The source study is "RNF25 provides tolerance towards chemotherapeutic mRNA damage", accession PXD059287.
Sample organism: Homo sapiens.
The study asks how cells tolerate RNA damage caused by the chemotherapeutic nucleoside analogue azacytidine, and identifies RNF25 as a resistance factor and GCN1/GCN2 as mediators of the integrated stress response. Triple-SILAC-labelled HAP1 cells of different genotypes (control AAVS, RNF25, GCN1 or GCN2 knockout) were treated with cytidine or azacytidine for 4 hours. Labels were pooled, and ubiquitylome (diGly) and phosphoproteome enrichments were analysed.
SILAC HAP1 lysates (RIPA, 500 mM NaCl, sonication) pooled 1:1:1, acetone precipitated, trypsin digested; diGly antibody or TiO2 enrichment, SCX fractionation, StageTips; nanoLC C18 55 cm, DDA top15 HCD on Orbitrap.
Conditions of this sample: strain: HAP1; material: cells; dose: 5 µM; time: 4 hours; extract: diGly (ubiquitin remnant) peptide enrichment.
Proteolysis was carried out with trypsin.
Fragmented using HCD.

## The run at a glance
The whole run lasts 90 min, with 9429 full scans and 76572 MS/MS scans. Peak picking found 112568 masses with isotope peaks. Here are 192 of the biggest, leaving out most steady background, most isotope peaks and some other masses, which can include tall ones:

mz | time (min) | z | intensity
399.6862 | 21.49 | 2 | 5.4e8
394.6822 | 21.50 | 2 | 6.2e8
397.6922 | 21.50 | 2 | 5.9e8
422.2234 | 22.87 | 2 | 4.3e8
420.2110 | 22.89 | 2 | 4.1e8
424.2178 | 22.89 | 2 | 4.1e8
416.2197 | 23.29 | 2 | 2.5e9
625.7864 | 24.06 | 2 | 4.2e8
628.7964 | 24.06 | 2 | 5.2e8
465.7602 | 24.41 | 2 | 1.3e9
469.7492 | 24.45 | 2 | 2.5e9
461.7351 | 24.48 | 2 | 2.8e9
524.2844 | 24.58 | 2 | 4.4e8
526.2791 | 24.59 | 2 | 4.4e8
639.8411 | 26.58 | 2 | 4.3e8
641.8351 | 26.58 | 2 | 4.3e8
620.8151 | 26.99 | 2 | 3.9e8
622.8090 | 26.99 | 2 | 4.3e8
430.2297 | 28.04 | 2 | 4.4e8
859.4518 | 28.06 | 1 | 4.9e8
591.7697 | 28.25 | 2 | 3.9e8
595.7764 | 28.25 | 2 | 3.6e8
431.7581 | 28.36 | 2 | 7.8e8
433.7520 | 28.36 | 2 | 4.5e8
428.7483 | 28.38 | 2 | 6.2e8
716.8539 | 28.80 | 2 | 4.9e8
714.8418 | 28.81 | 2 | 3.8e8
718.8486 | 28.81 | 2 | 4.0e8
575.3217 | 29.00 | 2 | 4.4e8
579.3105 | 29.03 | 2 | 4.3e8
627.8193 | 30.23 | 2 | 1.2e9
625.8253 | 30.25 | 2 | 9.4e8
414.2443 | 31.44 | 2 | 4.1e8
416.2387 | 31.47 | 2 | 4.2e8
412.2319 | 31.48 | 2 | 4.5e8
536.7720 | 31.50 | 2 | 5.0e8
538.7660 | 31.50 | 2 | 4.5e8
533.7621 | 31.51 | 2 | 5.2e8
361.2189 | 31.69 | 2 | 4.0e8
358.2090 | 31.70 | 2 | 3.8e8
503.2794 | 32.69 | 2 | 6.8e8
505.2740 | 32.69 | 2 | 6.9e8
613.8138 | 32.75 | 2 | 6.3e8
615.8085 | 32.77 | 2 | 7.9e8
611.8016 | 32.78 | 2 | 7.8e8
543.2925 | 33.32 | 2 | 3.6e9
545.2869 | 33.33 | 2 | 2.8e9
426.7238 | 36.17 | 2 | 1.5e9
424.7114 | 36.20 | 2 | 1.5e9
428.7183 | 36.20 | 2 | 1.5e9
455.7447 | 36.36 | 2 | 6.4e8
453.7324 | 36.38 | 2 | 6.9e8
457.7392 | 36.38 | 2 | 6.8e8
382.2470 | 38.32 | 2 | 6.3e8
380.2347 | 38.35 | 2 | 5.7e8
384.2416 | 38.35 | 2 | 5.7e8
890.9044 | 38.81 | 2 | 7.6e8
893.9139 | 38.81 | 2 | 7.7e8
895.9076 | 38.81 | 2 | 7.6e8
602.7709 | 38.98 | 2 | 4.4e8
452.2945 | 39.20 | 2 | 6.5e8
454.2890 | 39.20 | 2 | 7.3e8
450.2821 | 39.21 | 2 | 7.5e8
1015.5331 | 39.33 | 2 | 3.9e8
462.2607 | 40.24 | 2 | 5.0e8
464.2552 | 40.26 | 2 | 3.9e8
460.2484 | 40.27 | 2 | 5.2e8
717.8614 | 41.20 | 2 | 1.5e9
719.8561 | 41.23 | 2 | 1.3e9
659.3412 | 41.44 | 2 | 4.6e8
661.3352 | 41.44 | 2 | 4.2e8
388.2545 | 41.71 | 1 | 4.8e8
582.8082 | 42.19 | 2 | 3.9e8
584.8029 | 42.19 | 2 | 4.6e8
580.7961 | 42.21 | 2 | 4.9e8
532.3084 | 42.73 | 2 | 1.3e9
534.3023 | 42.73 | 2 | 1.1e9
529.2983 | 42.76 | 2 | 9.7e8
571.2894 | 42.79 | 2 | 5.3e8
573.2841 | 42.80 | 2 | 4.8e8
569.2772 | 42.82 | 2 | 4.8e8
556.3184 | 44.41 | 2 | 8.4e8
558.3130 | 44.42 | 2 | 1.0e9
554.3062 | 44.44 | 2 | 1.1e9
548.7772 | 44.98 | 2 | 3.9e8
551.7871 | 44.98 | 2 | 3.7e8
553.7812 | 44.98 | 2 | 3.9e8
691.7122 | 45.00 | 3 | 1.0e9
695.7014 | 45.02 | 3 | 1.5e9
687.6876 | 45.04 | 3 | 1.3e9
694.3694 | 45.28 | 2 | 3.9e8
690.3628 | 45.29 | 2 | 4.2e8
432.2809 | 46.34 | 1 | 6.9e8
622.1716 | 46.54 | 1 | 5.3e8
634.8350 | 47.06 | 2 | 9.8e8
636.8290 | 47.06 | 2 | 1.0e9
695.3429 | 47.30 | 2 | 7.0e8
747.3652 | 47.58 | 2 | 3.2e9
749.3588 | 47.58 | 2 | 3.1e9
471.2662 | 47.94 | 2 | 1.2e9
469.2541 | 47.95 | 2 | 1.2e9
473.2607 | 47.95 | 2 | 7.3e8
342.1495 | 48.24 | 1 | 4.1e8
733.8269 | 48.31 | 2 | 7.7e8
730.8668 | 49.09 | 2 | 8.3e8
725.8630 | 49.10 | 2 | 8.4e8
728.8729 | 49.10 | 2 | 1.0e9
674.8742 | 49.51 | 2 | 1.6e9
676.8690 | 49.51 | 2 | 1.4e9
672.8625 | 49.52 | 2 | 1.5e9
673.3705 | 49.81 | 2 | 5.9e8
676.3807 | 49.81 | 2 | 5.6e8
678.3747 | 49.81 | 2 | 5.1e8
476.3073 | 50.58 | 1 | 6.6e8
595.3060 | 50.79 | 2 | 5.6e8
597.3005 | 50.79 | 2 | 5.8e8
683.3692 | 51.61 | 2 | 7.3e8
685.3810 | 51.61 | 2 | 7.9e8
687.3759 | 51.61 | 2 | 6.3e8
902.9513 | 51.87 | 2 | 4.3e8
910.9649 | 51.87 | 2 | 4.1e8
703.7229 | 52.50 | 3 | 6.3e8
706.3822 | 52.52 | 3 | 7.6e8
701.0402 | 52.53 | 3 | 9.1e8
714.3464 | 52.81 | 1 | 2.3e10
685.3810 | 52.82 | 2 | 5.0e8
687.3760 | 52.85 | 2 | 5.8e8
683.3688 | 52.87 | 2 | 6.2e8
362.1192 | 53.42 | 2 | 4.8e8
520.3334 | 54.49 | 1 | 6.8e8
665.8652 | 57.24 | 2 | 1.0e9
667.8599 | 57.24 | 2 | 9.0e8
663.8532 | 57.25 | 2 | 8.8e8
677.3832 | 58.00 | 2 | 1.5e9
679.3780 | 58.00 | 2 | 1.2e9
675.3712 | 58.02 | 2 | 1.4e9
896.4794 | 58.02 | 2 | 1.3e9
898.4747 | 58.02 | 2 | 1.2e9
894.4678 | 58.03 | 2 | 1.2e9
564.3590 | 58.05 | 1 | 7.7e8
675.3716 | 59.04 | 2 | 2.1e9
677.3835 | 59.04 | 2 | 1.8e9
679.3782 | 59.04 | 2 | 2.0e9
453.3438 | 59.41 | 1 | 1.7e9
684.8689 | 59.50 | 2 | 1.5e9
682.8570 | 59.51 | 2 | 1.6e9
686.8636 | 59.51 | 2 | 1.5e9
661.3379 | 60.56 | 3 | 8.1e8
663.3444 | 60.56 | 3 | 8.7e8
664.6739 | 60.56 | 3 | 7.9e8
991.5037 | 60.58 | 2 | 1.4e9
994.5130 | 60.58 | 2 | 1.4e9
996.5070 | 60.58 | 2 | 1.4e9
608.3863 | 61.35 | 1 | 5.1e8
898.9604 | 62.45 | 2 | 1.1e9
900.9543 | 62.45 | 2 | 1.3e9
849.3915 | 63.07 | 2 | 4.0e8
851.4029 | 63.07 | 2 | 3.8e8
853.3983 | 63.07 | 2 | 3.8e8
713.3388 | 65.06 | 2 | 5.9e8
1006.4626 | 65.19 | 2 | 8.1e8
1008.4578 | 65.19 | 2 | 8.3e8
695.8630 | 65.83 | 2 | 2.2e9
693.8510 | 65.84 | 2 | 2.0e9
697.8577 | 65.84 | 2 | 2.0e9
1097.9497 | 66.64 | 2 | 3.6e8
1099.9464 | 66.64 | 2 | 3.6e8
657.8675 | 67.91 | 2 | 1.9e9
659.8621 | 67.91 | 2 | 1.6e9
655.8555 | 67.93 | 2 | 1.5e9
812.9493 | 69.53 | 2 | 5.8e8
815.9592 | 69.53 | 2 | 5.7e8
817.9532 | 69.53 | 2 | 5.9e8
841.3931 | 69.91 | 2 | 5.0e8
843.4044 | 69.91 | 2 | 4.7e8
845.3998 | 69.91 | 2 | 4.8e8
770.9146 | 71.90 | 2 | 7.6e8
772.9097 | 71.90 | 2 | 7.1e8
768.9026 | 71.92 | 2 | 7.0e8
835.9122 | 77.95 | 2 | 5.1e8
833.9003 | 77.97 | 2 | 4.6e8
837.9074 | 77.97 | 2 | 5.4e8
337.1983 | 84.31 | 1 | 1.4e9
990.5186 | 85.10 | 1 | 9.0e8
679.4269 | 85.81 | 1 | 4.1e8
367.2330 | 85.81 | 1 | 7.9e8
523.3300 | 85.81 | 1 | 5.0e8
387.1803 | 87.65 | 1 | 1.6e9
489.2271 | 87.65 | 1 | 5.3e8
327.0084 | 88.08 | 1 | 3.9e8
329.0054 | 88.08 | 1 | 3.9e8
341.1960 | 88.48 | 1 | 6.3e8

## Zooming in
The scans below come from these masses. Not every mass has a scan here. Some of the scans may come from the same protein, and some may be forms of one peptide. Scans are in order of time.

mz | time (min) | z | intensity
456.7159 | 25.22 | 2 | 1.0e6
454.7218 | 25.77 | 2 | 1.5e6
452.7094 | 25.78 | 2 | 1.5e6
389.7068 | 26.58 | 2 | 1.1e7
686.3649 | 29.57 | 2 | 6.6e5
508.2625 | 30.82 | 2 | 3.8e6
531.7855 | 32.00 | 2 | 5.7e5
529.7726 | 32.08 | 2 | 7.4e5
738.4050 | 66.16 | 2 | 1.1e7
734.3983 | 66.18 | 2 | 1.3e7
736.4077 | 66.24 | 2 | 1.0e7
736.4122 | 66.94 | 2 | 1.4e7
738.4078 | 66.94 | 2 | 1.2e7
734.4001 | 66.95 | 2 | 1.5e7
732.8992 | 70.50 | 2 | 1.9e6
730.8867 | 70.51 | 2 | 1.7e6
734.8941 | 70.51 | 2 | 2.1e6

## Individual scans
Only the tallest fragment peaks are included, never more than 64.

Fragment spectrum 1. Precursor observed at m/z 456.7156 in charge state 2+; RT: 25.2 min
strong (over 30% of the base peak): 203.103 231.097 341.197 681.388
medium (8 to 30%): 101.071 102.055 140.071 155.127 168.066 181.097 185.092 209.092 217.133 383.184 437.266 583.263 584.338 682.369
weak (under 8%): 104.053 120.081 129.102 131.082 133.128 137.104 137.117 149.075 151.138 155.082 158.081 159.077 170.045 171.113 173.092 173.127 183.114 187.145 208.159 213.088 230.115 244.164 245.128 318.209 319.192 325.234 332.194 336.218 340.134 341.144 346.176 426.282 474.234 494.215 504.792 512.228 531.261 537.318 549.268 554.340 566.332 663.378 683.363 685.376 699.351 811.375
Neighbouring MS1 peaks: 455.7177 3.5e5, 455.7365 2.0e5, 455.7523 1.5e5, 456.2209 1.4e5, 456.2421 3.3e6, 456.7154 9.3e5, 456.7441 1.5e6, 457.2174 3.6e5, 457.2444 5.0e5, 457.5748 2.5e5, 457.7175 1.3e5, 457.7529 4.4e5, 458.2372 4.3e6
Fragment matches: 155.127 is y1, 383.184 is y2, 512.228 is y3, 583.263 is y4, 811.375 is y6, 231.097 is b2, 137.117 is y1-H2O, 494.215 is y3-H2O, 213.088 is b2-H2O, 203.103 is a2, 102.055 is E immonium
Leading candidate: TEVAEC[+125.0477]K[+8.0142] - 90%

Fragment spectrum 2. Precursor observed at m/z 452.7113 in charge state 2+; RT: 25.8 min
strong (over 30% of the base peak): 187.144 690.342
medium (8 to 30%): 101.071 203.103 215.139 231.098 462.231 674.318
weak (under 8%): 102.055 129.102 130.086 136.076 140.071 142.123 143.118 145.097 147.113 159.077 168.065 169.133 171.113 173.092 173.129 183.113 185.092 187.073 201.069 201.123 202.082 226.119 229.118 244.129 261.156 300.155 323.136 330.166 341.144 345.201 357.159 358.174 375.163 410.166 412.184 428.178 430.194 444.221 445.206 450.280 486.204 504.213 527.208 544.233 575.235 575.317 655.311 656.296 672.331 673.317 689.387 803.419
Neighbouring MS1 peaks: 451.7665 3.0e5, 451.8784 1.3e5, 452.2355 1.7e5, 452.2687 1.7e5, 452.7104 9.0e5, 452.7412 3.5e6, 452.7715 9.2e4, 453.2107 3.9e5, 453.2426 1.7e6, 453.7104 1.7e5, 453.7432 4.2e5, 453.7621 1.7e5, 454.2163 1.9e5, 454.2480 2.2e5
Relative to scan 1, the neutral mass is about 8.01 Da lighter. The peaks in common include scan 1's b2. Shifted by that mass: that scan's y1 to 147.113, y3 to 504.213.
Fragment matches: 147.113 is y1, 504.213 is y3, 674.318 is y5, 231.098 is b2, 330.166 is b3, 129.102 is y1-H2O, 130.086 is y1-NH3, 357.159 is y2-H2O, 486.204 is y3-H2O, 203.103 is a2, 102.055 is E immonium
Leading candidate: TEVAEC[+125.0477]K - 90%

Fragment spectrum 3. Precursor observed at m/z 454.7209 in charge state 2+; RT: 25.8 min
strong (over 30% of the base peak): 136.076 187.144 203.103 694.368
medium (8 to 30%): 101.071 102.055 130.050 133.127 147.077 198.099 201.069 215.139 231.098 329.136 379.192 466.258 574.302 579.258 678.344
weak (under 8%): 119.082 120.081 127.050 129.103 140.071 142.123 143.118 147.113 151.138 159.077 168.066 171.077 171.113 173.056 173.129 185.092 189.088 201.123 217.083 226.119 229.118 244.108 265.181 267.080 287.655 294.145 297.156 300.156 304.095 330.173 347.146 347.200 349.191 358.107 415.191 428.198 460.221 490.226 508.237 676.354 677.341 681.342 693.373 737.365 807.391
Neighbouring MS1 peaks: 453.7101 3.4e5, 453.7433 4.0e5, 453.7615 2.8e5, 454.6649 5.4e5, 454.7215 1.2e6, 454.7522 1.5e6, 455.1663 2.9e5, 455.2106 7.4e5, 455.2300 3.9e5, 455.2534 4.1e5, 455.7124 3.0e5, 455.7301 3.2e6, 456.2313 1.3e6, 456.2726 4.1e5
Compared with scan 2, the neutral mass is about 4.02 Da heavier. Recurring here: that scan's b2. Shifted by that mass: that scan's y1 to 151.138, y3 to 508.237, y5 to 678.344.
Fragment matches: 151.138 is y1, 379.192 is y2, 508.237 is y3, 678.344 is y5, 807.391 is y6, 231.098 is b2, 133.127 is y1-H2O, 490.226 is y3-H2O, 203.103 is a2, 102.055 is E immonium
Leading candidate: TEVAEC[+125.0477]K[+4.0251] - 80%; another sequence or form - 20%

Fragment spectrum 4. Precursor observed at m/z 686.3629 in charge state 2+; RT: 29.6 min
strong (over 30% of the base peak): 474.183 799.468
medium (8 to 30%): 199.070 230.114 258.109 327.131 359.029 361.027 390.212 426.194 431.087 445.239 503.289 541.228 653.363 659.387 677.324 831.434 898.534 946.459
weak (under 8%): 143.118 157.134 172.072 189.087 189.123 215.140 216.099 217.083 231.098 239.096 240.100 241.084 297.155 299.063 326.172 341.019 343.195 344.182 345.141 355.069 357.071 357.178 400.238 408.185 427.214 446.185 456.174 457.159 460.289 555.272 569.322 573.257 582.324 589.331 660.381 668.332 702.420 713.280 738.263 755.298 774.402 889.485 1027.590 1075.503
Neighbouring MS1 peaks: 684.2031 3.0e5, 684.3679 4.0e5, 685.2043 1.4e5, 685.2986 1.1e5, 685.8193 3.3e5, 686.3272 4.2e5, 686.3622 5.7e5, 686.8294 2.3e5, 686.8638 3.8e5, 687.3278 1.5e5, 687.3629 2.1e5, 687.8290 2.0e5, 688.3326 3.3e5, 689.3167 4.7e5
Fragment matches: 460.289 is y3, 589.331 is y4, 702.420 is y5, 799.468 is y6, 400.238 is y6^2, 898.534 is y7, 217.083 is b2, 345.141 is b3, 474.183 is b4, 573.257 is b5, 343.195 is y5-NH3^2, 569.322 is y9-H2O^2, 199.070 is b2-H2O, 327.131 is b3-H2O, 456.174 is b4-H2O, 457.159 is b4-NH3, 189.087 is a2, 446.185 is a4, 230.114 is internal-TQ, 240.100 is internal-QE-H2O, 258.109 is internal-QE, 326.172 is internal-EVP, 357.178 is internal-QEV, 582.324 is internal-PLEK(+114.04), 653.363 is internal-PLEK(+114.04)A
Leading candidate: DTQEVPLEK(+114.04)AK - 60%; DTQEVPLEKAK(+114.04) - 40%

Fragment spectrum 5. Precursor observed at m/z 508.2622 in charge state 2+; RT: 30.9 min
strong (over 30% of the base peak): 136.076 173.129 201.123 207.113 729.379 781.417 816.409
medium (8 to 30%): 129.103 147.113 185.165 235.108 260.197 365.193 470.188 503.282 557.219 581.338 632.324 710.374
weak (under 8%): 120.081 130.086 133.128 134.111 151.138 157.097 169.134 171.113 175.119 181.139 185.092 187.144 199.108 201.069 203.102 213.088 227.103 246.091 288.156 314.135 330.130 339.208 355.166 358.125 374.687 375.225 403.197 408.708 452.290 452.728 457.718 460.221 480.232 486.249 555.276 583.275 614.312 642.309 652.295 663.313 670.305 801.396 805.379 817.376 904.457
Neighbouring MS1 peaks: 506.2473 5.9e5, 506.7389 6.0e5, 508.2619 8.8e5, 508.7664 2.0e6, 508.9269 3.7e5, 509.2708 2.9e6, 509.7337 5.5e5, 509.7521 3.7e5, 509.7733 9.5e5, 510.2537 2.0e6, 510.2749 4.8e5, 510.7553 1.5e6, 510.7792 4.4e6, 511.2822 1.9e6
Fragment matches: 181.139 is y1, 339.208 is y3, 452.290 is y4, 581.338 is y5, 710.374 is y6, 781.417 is y7, 235.108 is b2, 817.376 is b8-H2O, 207.113 is a2, 330.130 is internal-AEE, 136.076 is Y immonium
Leading candidate: AYAEELASR(+6.02) - 99%

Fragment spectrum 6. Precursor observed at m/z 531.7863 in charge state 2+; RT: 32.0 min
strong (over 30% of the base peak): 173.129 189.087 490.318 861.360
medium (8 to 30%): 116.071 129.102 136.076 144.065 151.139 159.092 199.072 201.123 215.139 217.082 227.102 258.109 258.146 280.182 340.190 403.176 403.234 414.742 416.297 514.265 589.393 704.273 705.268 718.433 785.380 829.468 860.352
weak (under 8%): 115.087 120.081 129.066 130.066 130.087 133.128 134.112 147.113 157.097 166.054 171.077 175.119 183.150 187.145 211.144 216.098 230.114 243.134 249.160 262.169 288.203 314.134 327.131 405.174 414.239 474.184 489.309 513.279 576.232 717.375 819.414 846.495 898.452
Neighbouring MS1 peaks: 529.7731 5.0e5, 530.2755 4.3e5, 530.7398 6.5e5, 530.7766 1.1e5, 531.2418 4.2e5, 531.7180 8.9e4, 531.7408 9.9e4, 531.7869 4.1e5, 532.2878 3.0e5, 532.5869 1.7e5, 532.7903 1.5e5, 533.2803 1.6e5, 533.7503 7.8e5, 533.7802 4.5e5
Fragment matches: 151.139 is y1, 280.182 is y2, 490.318 is y4, 589.393 is y5, 718.433 is y6, 846.495 is y7, 217.082 is b2, 474.184 is b4, 133.128 is y1-H2O, 134.112 is y1-NH3, 262.169 is y2-H2O, 829.468 is y7-NH3, 414.742 is y7-H2O^2, 199.072 is b2-H2O, 327.131 is b3-H2O, 189.087 is a2, 340.190 is internal-PLE
Leading candidate: DTQEVPLEK(+4.03) - 99%

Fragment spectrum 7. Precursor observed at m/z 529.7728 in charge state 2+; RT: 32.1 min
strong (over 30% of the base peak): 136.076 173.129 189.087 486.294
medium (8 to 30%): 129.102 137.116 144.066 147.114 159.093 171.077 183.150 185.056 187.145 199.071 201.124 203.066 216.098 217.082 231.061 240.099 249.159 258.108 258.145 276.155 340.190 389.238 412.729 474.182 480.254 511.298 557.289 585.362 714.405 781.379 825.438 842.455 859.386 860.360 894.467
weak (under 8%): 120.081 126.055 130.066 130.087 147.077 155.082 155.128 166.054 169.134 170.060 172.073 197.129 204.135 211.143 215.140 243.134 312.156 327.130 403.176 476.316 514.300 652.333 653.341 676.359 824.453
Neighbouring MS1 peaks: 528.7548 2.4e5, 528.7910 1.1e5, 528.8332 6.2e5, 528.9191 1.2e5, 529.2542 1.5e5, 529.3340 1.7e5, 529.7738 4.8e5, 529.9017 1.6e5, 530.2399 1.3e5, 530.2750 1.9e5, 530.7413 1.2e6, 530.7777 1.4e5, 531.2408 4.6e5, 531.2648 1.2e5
Relative to scan 6, this peptide measures about 4.03 Da lighter. Shared peaks include that scan's b2 and b4. Shifted by that mass: scan 6's y1 to 147.114, y2 to 276.155, y4 to 486.294, y5 to 585.362, y6 to 714.405.
Fragment matches: 147.114 is y1, 276.155 is y2, 389.238 is y3, 486.294 is y4, 585.362 is y5, 714.405 is y6, 842.455 is y7, 217.082 is b2, 474.182 is b4, 129.102 is y1-H2O, 130.087 is y1-NH3, 258.145 is y2-H2O, 824.453 is y7-H2O, 825.438 is y7-NH3, 412.729 is y7-H2O^2, 199.071 is b2-H2O, 327.130 is b3-H2O, 189.087 is a2, 169.134 is internal-VP-CO, 183.150 is internal-PL-CO, 197.129 is internal-VP, 211.143 is internal-PL, 215.140 is internal-LE-CO, 240.099 is internal-QE-H2O, 243.134 is internal-LE, 258.108 is internal-QE, 340.190 is internal-PLE
Leading candidate: DTQEVPLEK - 99%

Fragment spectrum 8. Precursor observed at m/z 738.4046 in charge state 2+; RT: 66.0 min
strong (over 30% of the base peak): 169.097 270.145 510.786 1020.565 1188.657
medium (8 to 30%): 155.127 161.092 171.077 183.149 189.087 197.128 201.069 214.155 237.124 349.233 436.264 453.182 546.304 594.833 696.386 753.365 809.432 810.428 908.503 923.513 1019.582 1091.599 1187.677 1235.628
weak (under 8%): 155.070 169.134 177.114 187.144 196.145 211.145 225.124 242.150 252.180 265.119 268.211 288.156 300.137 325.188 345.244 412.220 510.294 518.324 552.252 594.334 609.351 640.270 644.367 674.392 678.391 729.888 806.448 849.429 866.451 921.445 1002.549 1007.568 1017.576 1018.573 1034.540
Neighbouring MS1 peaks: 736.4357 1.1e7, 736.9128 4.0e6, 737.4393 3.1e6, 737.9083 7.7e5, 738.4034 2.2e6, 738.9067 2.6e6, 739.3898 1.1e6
Fragment matches: 155.127 is y1, 268.211 is y2, 609.351 is y4, 696.386 is y5, 810.428 is y6, 923.513 is y7, 1020.565 is y8, 510.786 is y8^2, 1091.599 is y9, 546.304 is y9^2, 1188.657 is y10, 594.833 is y10^2, 644.367 is y11^2, 189.087 is b2, 288.156 is b3, 1002.549 is y8-H2O, 171.077 is b2-H2O, 270.145 is b3-H2O, 161.092 is a2, 729.888 is prec-NH3^2, 169.097 is internal-PA, 169.134 is internal-VP-CO, 183.149 is internal-PL-CO, 197.128 is internal-VP, 211.145 is internal-PL, 325.188 is internal-PLN, 412.220 is internal-PLNS, 753.365 is internal-PLNSC[+125.0477]L
Leading candidate: TSVPAPLNSC[+125.0477]LLK[+8.0142] - 90%

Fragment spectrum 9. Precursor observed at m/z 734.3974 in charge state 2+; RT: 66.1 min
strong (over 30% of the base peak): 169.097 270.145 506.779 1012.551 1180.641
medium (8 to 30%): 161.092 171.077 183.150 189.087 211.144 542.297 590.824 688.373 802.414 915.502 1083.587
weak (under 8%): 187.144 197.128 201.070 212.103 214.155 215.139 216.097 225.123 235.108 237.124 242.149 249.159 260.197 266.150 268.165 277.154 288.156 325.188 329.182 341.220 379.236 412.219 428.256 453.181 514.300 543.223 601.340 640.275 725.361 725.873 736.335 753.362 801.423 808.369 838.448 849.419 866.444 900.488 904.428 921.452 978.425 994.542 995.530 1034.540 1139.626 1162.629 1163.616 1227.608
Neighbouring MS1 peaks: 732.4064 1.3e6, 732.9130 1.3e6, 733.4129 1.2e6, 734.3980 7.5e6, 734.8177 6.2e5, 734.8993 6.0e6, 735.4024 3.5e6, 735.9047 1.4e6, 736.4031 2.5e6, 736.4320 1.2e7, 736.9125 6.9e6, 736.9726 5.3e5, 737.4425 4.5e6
Against scan 8, this peptide measures about 8.01 Da lighter. The peaks in common include scan 8's b2 and b3. Moved by the same mass: that scan's y2 to 260.197, y4 to 601.340, y5 to 688.373, y6 to 802.414, y7 to 915.502.
Fragment matches: 260.197 is y2, 601.340 is y4, 688.373 is y5, 802.414 is y6, 915.502 is y7, 1012.551 is y8, 506.779 is y8^2, 1083.587 is y9, 542.297 is y9^2, 1180.641 is y10, 590.824 is y10^2, 189.087 is b2, 288.156 is b3, 994.542 is y8-H2O, 995.530 is y8-NH3, 1162.629 is y10-H2O, 1163.616 is y10-NH3, 171.077 is b2-H2O, 270.145 is b3-H2O, 161.092 is a2, 169.097 is internal-PA, 183.150 is internal-PL-CO, 197.128 is internal-VP, 211.144 is internal-PL, 266.150 is internal-PAP, 268.165 is internal-VPA, 325.188 is internal-PLN, 379.236 is internal-PAPL, 412.219 is internal-PLNS, 543.223 is internal-LNSC[+125.0477], 640.275 is internal-PLNSC[+125.0477], 753.362 is internal-PLNSC[+125.0477]L
Leading candidate: TSVPAPLNSC[+125.0477]LLK - 90%

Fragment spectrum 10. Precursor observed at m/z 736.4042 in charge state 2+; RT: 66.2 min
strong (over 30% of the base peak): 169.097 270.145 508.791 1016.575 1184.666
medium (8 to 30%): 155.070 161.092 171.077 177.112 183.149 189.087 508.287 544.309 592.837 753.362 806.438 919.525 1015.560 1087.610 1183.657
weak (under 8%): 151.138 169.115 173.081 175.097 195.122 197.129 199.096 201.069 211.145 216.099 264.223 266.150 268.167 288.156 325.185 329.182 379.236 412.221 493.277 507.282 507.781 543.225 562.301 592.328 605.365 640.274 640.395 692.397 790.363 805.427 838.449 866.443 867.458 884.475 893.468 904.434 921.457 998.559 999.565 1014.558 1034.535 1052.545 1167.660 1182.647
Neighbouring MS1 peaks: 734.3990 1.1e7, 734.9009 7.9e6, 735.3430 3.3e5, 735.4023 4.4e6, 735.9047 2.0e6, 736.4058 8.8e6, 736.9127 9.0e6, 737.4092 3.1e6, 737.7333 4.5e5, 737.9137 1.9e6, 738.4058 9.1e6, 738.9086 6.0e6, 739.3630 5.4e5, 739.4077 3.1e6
Relative to scan 9, the neutral mass is about 4.01 Da heavier. Shared peaks include scan 9's b2 and b3. Moved by the same mass: that scan's y4 to 605.365, y5 to 692.397, y6 to 806.438, y7 to 919.525, y8 to 1016.575.
Fragment matches: 151.138 is y1, 264.223 is y2, 605.365 is y4, 692.397 is y5, 806.438 is y6, 919.525 is y7, 1016.575 is y8, 508.791 is y8^2, 1087.610 is y9, 544.309 is y9^2, 1184.666 is y10, 592.837 is y10^2, 189.087 is b2, 288.156 is b3, 867.458 is b9, 998.559 is y8-H2O, 171.077 is b2-H2O, 270.145 is b3-H2O, 161.092 is a2, 169.097 is internal-PA, 183.149 is internal-PL-CO, 197.129 is internal-VP, 211.145 is internal-PL, 266.150 is internal-PAP, 268.167 is internal-VPA, 325.185 is internal-PLN, 379.236 is internal-PAPL, 412.221 is internal-PLNS, 493.277 is internal-PAPLN, 543.225 is internal-LNSC[+125.0477], 640.274 is internal-PLNSC[+125.0477], 753.362 is internal-PLNSC[+125.0477]L, 999.565 is y8-H2O isotope
Leading candidate: TSVPAPLNSC[+125.0477]LLK[+4.0251] - 90%

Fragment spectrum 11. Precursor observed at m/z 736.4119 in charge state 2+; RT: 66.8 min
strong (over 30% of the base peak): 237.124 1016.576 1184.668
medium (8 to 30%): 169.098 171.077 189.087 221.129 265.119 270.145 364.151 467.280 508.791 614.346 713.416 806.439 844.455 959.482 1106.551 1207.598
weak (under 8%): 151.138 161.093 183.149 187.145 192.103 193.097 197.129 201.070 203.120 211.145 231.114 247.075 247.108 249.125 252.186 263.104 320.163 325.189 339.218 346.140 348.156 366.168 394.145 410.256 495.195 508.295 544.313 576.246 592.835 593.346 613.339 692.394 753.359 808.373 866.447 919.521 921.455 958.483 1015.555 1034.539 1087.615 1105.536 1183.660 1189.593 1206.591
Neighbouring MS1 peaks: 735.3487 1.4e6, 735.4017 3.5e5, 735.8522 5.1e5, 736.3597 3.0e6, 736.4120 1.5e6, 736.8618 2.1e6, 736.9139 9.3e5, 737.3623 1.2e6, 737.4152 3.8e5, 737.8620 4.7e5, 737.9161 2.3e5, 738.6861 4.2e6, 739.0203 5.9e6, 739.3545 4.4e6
Same precursor as scan 10. Shared peaks include that scan's y6, y7, y8, y8^2, y9, y9^2, y10 and y10^2.
Fragment matches: 151.138 is y1, 692.394 is y5, 806.439 is y6, 919.521 is y7, 1016.576 is y8, 508.791 is y8^2, 1087.615 is y9, 544.313 is y9^2, 1184.668 is y10, 592.835 is y10^2, 189.087 is b2, 171.077 is b2-H2O, 270.145 is b3-H2O, 161.093 is a2, 325.189 is internal-PLN, 753.359 is internal-PLNSC[+125.0477]L
Leading candidate: TSVPAPLNSC[+125.0477]LLK[+4.0251] - 90%

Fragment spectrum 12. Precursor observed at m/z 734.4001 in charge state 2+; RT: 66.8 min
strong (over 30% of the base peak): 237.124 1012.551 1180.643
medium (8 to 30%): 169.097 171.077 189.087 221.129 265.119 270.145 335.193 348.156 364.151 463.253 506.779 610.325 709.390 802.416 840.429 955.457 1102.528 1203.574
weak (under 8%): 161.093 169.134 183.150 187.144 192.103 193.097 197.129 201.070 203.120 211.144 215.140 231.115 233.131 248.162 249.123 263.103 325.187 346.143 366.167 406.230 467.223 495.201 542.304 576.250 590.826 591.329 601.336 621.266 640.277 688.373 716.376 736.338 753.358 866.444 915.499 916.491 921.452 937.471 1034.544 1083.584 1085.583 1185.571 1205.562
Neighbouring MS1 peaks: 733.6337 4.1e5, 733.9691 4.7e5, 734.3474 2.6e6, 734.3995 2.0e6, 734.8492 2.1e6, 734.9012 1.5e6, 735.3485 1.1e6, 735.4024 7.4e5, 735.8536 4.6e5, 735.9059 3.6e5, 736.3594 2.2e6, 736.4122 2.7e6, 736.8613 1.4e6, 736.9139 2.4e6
Same precursor as scan 9. Shared peaks include scan 9's y6, y7, y8, y8^2, y9, y9^2, y10 and y10^2.
Fragment matches: 601.336 is y4, 688.373 is y5, 802.416 is y6, 915.499 is y7, 1012.551 is y8, 506.779 is y8^2, 1083.584 is y9, 542.304 is y9^2, 1180.643 is y10, 590.826 is y10^2, 189.087 is b2, 171.077 is b2-H2O, 270.145 is b3-H2O, 161.093 is a2, 325.187 is internal-PLN, 640.277 is internal-PLNSC[+125.0477], 753.358 is internal-PLNSC[+125.0477]L, 591.329 is y10^2 isotope
Leading candidate: TSVPAPLNSC[+125.0477]LLK - 90%
Looks chimeric with: TYTFDMVFGASTK, 2+, precursor 734.35. Ions: 248.162 is y2, 265.119 is b2, 335.193 is y3, 366.167 is b3, 406.230 is y4, 463.253 is y5, 610.325 is y6, 709.390 is y7, 840.429 is y8, 955.457 is y9, 1102.528 is y10, 1203.574 is y11

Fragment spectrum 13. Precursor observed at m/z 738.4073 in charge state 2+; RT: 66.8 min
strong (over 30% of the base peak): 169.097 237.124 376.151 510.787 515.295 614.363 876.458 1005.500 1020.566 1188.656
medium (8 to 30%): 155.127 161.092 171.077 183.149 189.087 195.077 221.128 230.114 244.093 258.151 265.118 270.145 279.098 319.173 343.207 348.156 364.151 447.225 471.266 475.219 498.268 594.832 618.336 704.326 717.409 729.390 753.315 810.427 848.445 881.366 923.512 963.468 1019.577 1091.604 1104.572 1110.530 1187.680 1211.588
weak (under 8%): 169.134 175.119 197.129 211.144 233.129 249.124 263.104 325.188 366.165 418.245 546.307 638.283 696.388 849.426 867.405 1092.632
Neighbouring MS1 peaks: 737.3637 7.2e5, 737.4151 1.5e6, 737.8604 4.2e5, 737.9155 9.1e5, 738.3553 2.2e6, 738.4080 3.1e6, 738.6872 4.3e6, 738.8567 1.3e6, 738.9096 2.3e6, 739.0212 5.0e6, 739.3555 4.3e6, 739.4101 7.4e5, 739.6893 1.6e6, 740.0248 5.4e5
Same precursor as scan 8. Shared peaks include scan 8's y6, y7, y8, y8^2, y9, y9^2, y10 and y10^2.
Fragment matches: 155.127 is y1, 696.388 is y5, 810.427 is y6, 923.512 is y7, 1020.566 is y8, 510.787 is y8^2, 1091.604 is y9, 546.307 is y9^2, 1188.656 is y10, 594.832 is y10^2, 189.087 is b2, 171.077 is b2-H2O, 270.145 is b3-H2O, 161.092 is a2, 325.188 is internal-PLN
Leading candidate: TSVPAPLNSC[+125.0477]LLK[+8.0142] - 90%

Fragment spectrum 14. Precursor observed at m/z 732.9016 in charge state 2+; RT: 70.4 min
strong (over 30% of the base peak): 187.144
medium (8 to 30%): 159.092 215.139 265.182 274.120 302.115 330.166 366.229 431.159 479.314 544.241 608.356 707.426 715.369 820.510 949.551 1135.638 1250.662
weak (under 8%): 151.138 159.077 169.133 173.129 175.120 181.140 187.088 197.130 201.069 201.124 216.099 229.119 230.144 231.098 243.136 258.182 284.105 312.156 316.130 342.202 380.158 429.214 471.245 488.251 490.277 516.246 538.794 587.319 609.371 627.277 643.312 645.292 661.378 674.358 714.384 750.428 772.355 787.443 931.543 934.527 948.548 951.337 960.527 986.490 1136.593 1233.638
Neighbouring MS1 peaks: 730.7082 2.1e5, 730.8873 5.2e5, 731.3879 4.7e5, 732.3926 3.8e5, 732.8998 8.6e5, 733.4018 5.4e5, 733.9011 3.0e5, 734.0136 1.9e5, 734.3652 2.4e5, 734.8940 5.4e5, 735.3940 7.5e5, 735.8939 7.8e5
Fragment matches: 151.138 is y1, 265.182 is y2, 366.229 is y3, 479.314 is y4, 608.356 is y5, 707.426 is y6, 820.510 is y7, 949.551 is y8, 1135.638 is y9, 1250.662 is y10, 215.139 is b2, 330.166 is b3, 516.246 is b4, 645.292 is b5, 986.490 is b8, 931.543 is y8-H2O, 1233.638 is y10-NH3, 197.130 is b2-H2O, 312.156 is b3-H2O, 627.277 is b5-H2O, 187.144 is a2, 488.251 is a4, 201.124 is internal-LD-CO, 216.099 is internal-TN, 229.119 is internal-LD, 243.136 is internal-EI, 274.120 is internal-DW-CO, 302.115 is internal-DW, 316.130 is internal-WE, 342.202 is internal-EIV, 429.214 is internal-WEI, 431.159 is internal-DWE, 471.245 is internal-EIVE, 544.241 is internal-LDWE, 159.092 is W immonium
Leading candidate: TLDWEIVELTNK(+4.03) - 99%

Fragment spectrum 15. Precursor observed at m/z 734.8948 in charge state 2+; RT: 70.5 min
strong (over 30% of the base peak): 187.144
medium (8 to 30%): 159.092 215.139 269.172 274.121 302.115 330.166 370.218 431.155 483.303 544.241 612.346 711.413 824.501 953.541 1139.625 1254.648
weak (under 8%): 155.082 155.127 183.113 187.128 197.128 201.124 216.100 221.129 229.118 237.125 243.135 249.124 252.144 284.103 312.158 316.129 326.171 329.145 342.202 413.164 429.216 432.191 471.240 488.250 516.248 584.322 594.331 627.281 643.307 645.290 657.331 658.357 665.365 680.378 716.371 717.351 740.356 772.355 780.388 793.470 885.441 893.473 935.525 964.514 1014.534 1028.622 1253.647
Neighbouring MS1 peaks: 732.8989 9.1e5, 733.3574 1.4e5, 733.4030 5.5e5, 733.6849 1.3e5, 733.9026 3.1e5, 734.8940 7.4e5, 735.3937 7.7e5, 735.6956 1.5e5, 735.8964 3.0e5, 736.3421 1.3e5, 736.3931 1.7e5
Against scan 14, the neutral mass is about 3.99 Da heavier. Shared peaks include scan 14's b2, b3, b4 and b5. Moved by the same mass: that scan's y1 to 155.127, y2 to 269.172, y3 to 370.218, y4 to 483.303, y5 to 612.346.
Fragment matches: 155.127 is y1, 269.172 is y2, 370.218 is y3, 483.303 is y4, 612.346 is y5, 711.413 is y6, 824.501 is y7, 953.541 is y8, 1139.625 is y9, 1254.648 is y10, 215.139 is b2, 330.166 is b3, 516.248 is b4, 645.290 is b5, 252.144 is y2-NH3, 594.331 is y5-H2O, 935.525 is y8-H2O, 197.128 is b2-H2O, 312.158 is b3-H2O, 627.281 is b5-H2O, 740.356 is b6-H2O, 187.144 is a2, 488.250 is a4, 201.124 is internal-LD-CO, 216.100 is internal-TN, 229.118 is internal-LD, 243.135 is internal-EI, 274.121 is internal-DW-CO, 302.115 is internal-DW, 316.129 is internal-WE, 342.202 is internal-EIV, 429.216 is internal-WEI, 431.155 is internal-DWE, 544.241 is internal-LDWE, 159.092 is W immonium
Leading candidate: TLDWEIVELTNK(+8.01) - 99%

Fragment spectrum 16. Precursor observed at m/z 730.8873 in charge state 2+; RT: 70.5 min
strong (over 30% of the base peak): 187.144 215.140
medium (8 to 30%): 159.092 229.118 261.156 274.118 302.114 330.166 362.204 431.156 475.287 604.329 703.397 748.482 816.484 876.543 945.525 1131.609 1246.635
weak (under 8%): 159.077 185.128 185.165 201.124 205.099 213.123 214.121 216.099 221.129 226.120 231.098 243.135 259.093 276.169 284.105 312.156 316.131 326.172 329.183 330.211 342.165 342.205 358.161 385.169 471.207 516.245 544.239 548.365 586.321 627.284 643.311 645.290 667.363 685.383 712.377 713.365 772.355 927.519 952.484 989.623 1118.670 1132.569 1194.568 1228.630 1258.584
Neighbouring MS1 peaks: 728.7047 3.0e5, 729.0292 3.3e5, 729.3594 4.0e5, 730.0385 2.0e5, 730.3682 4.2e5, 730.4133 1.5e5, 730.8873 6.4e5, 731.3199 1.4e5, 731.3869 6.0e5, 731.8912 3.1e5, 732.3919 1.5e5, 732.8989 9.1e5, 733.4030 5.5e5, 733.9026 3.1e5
Compared with scan 14, this peptide measures about 4.03 Da lighter. The peaks in common include scan 14's b2, b3, b4 and b5. Moved by the same mass: scan 14's y2 to 261.156, y3 to 362.204, y4 to 475.287, y5 to 604.329, y6 to 703.397.
Fragment matches: 261.156 is y2, 362.204 is y3, 475.287 is y4, 604.329 is y5, 703.397 is y6, 816.484 is y7, 945.525 is y8, 1131.609 is y9, 1246.635 is y10, 215.140 is b2, 330.166 is b3, 516.245 is b4, 645.290 is b5, 586.321 is y5-H2O, 685.383 is y6-H2O, 927.519 is y8-H2O, 1228.630 is y10-H2O, 312.156 is b3-H2O, 627.284 is b5-H2O, 187.144 is a2, 201.124 is internal-LD-CO, 216.099 is internal-TN, 229.118 is internal-LD, 243.135 is internal-EI, 274.118 is internal-DW-CO, 302.114 is internal-DW, 316.131 is internal-WE, 329.183 is internal-LTN, 342.205 is internal-EIV, 431.156 is internal-DWE, 544.239 is internal-LDWE, 159.092 is W immonium
Leading candidate: TLDWEIVELTNK - 99%

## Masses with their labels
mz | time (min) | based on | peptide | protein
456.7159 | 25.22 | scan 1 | TEVAEC[+125.0477]K[+8.0142] | GTF3C4
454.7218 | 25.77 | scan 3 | TEVAEC[+125.0477]K[+4.0251] (uncertain) | GTF3C4, if the peptide is right
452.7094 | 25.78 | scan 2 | TEVAEC[+125.0477]K | GTF3C4
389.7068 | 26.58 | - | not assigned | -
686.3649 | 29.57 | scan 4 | DTQEVPLEK(+114.04)AK (site uncertain) | YTHDF3 (or a close relative)
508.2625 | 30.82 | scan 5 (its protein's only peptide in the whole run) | AYAEELASR(+6.02) | HSDL1 (rests on one peptide)
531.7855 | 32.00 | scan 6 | DTQEVPLEK(+4.03) | YTHDF3 (or a close relative)
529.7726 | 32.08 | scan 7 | DTQEVPLEK | YTHDF3 (or a close relative)
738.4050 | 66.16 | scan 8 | TSVPAPLNSC[+125.0477]LLK[+8.0142] | GTF3C4
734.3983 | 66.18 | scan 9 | TSVPAPLNSC[+125.0477]LLK | GTF3C4
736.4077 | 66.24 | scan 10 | TSVPAPLNSC[+125.0477]LLK[+4.0251] | GTF3C4
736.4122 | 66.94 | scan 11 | TSVPAPLNSC[+125.0477]LLK[+4.0251] | GTF3C4
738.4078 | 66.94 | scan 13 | TSVPAPLNSC[+125.0477]LLK[+8.0142] | GTF3C4
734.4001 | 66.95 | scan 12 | TSVPAPLNSC[+125.0477]LLK | GTF3C4
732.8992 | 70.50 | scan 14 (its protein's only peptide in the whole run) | TLDWEIVELTNK(+4.03) | TJAP1 (rests on one peptide)
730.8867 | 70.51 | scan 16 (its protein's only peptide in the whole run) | TLDWEIVELTNK | TJAP1 (rests on one peptide)
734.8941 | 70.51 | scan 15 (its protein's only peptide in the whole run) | TLDWEIVELTNK(+8.01) | TJAP1 (rests on one peptide)

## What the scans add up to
- Scans 1, 2, 8, 9, 10, 11, 12 and 13: 2 peptides of General transcription factor 3C polypeptide 4 (GTF3C4, Q9UKN8). These scans cover residues 107-119 and 124-130 of its 822 residues. Scan 3 may belong here too.
- Scans 4, 6 and 7: 2 peptides of YTH domain-containing family protein 3 (YTHDF3, Q7Z739). These scans cover residues 534-544 of its 585 residues. Each could also come from a close relative.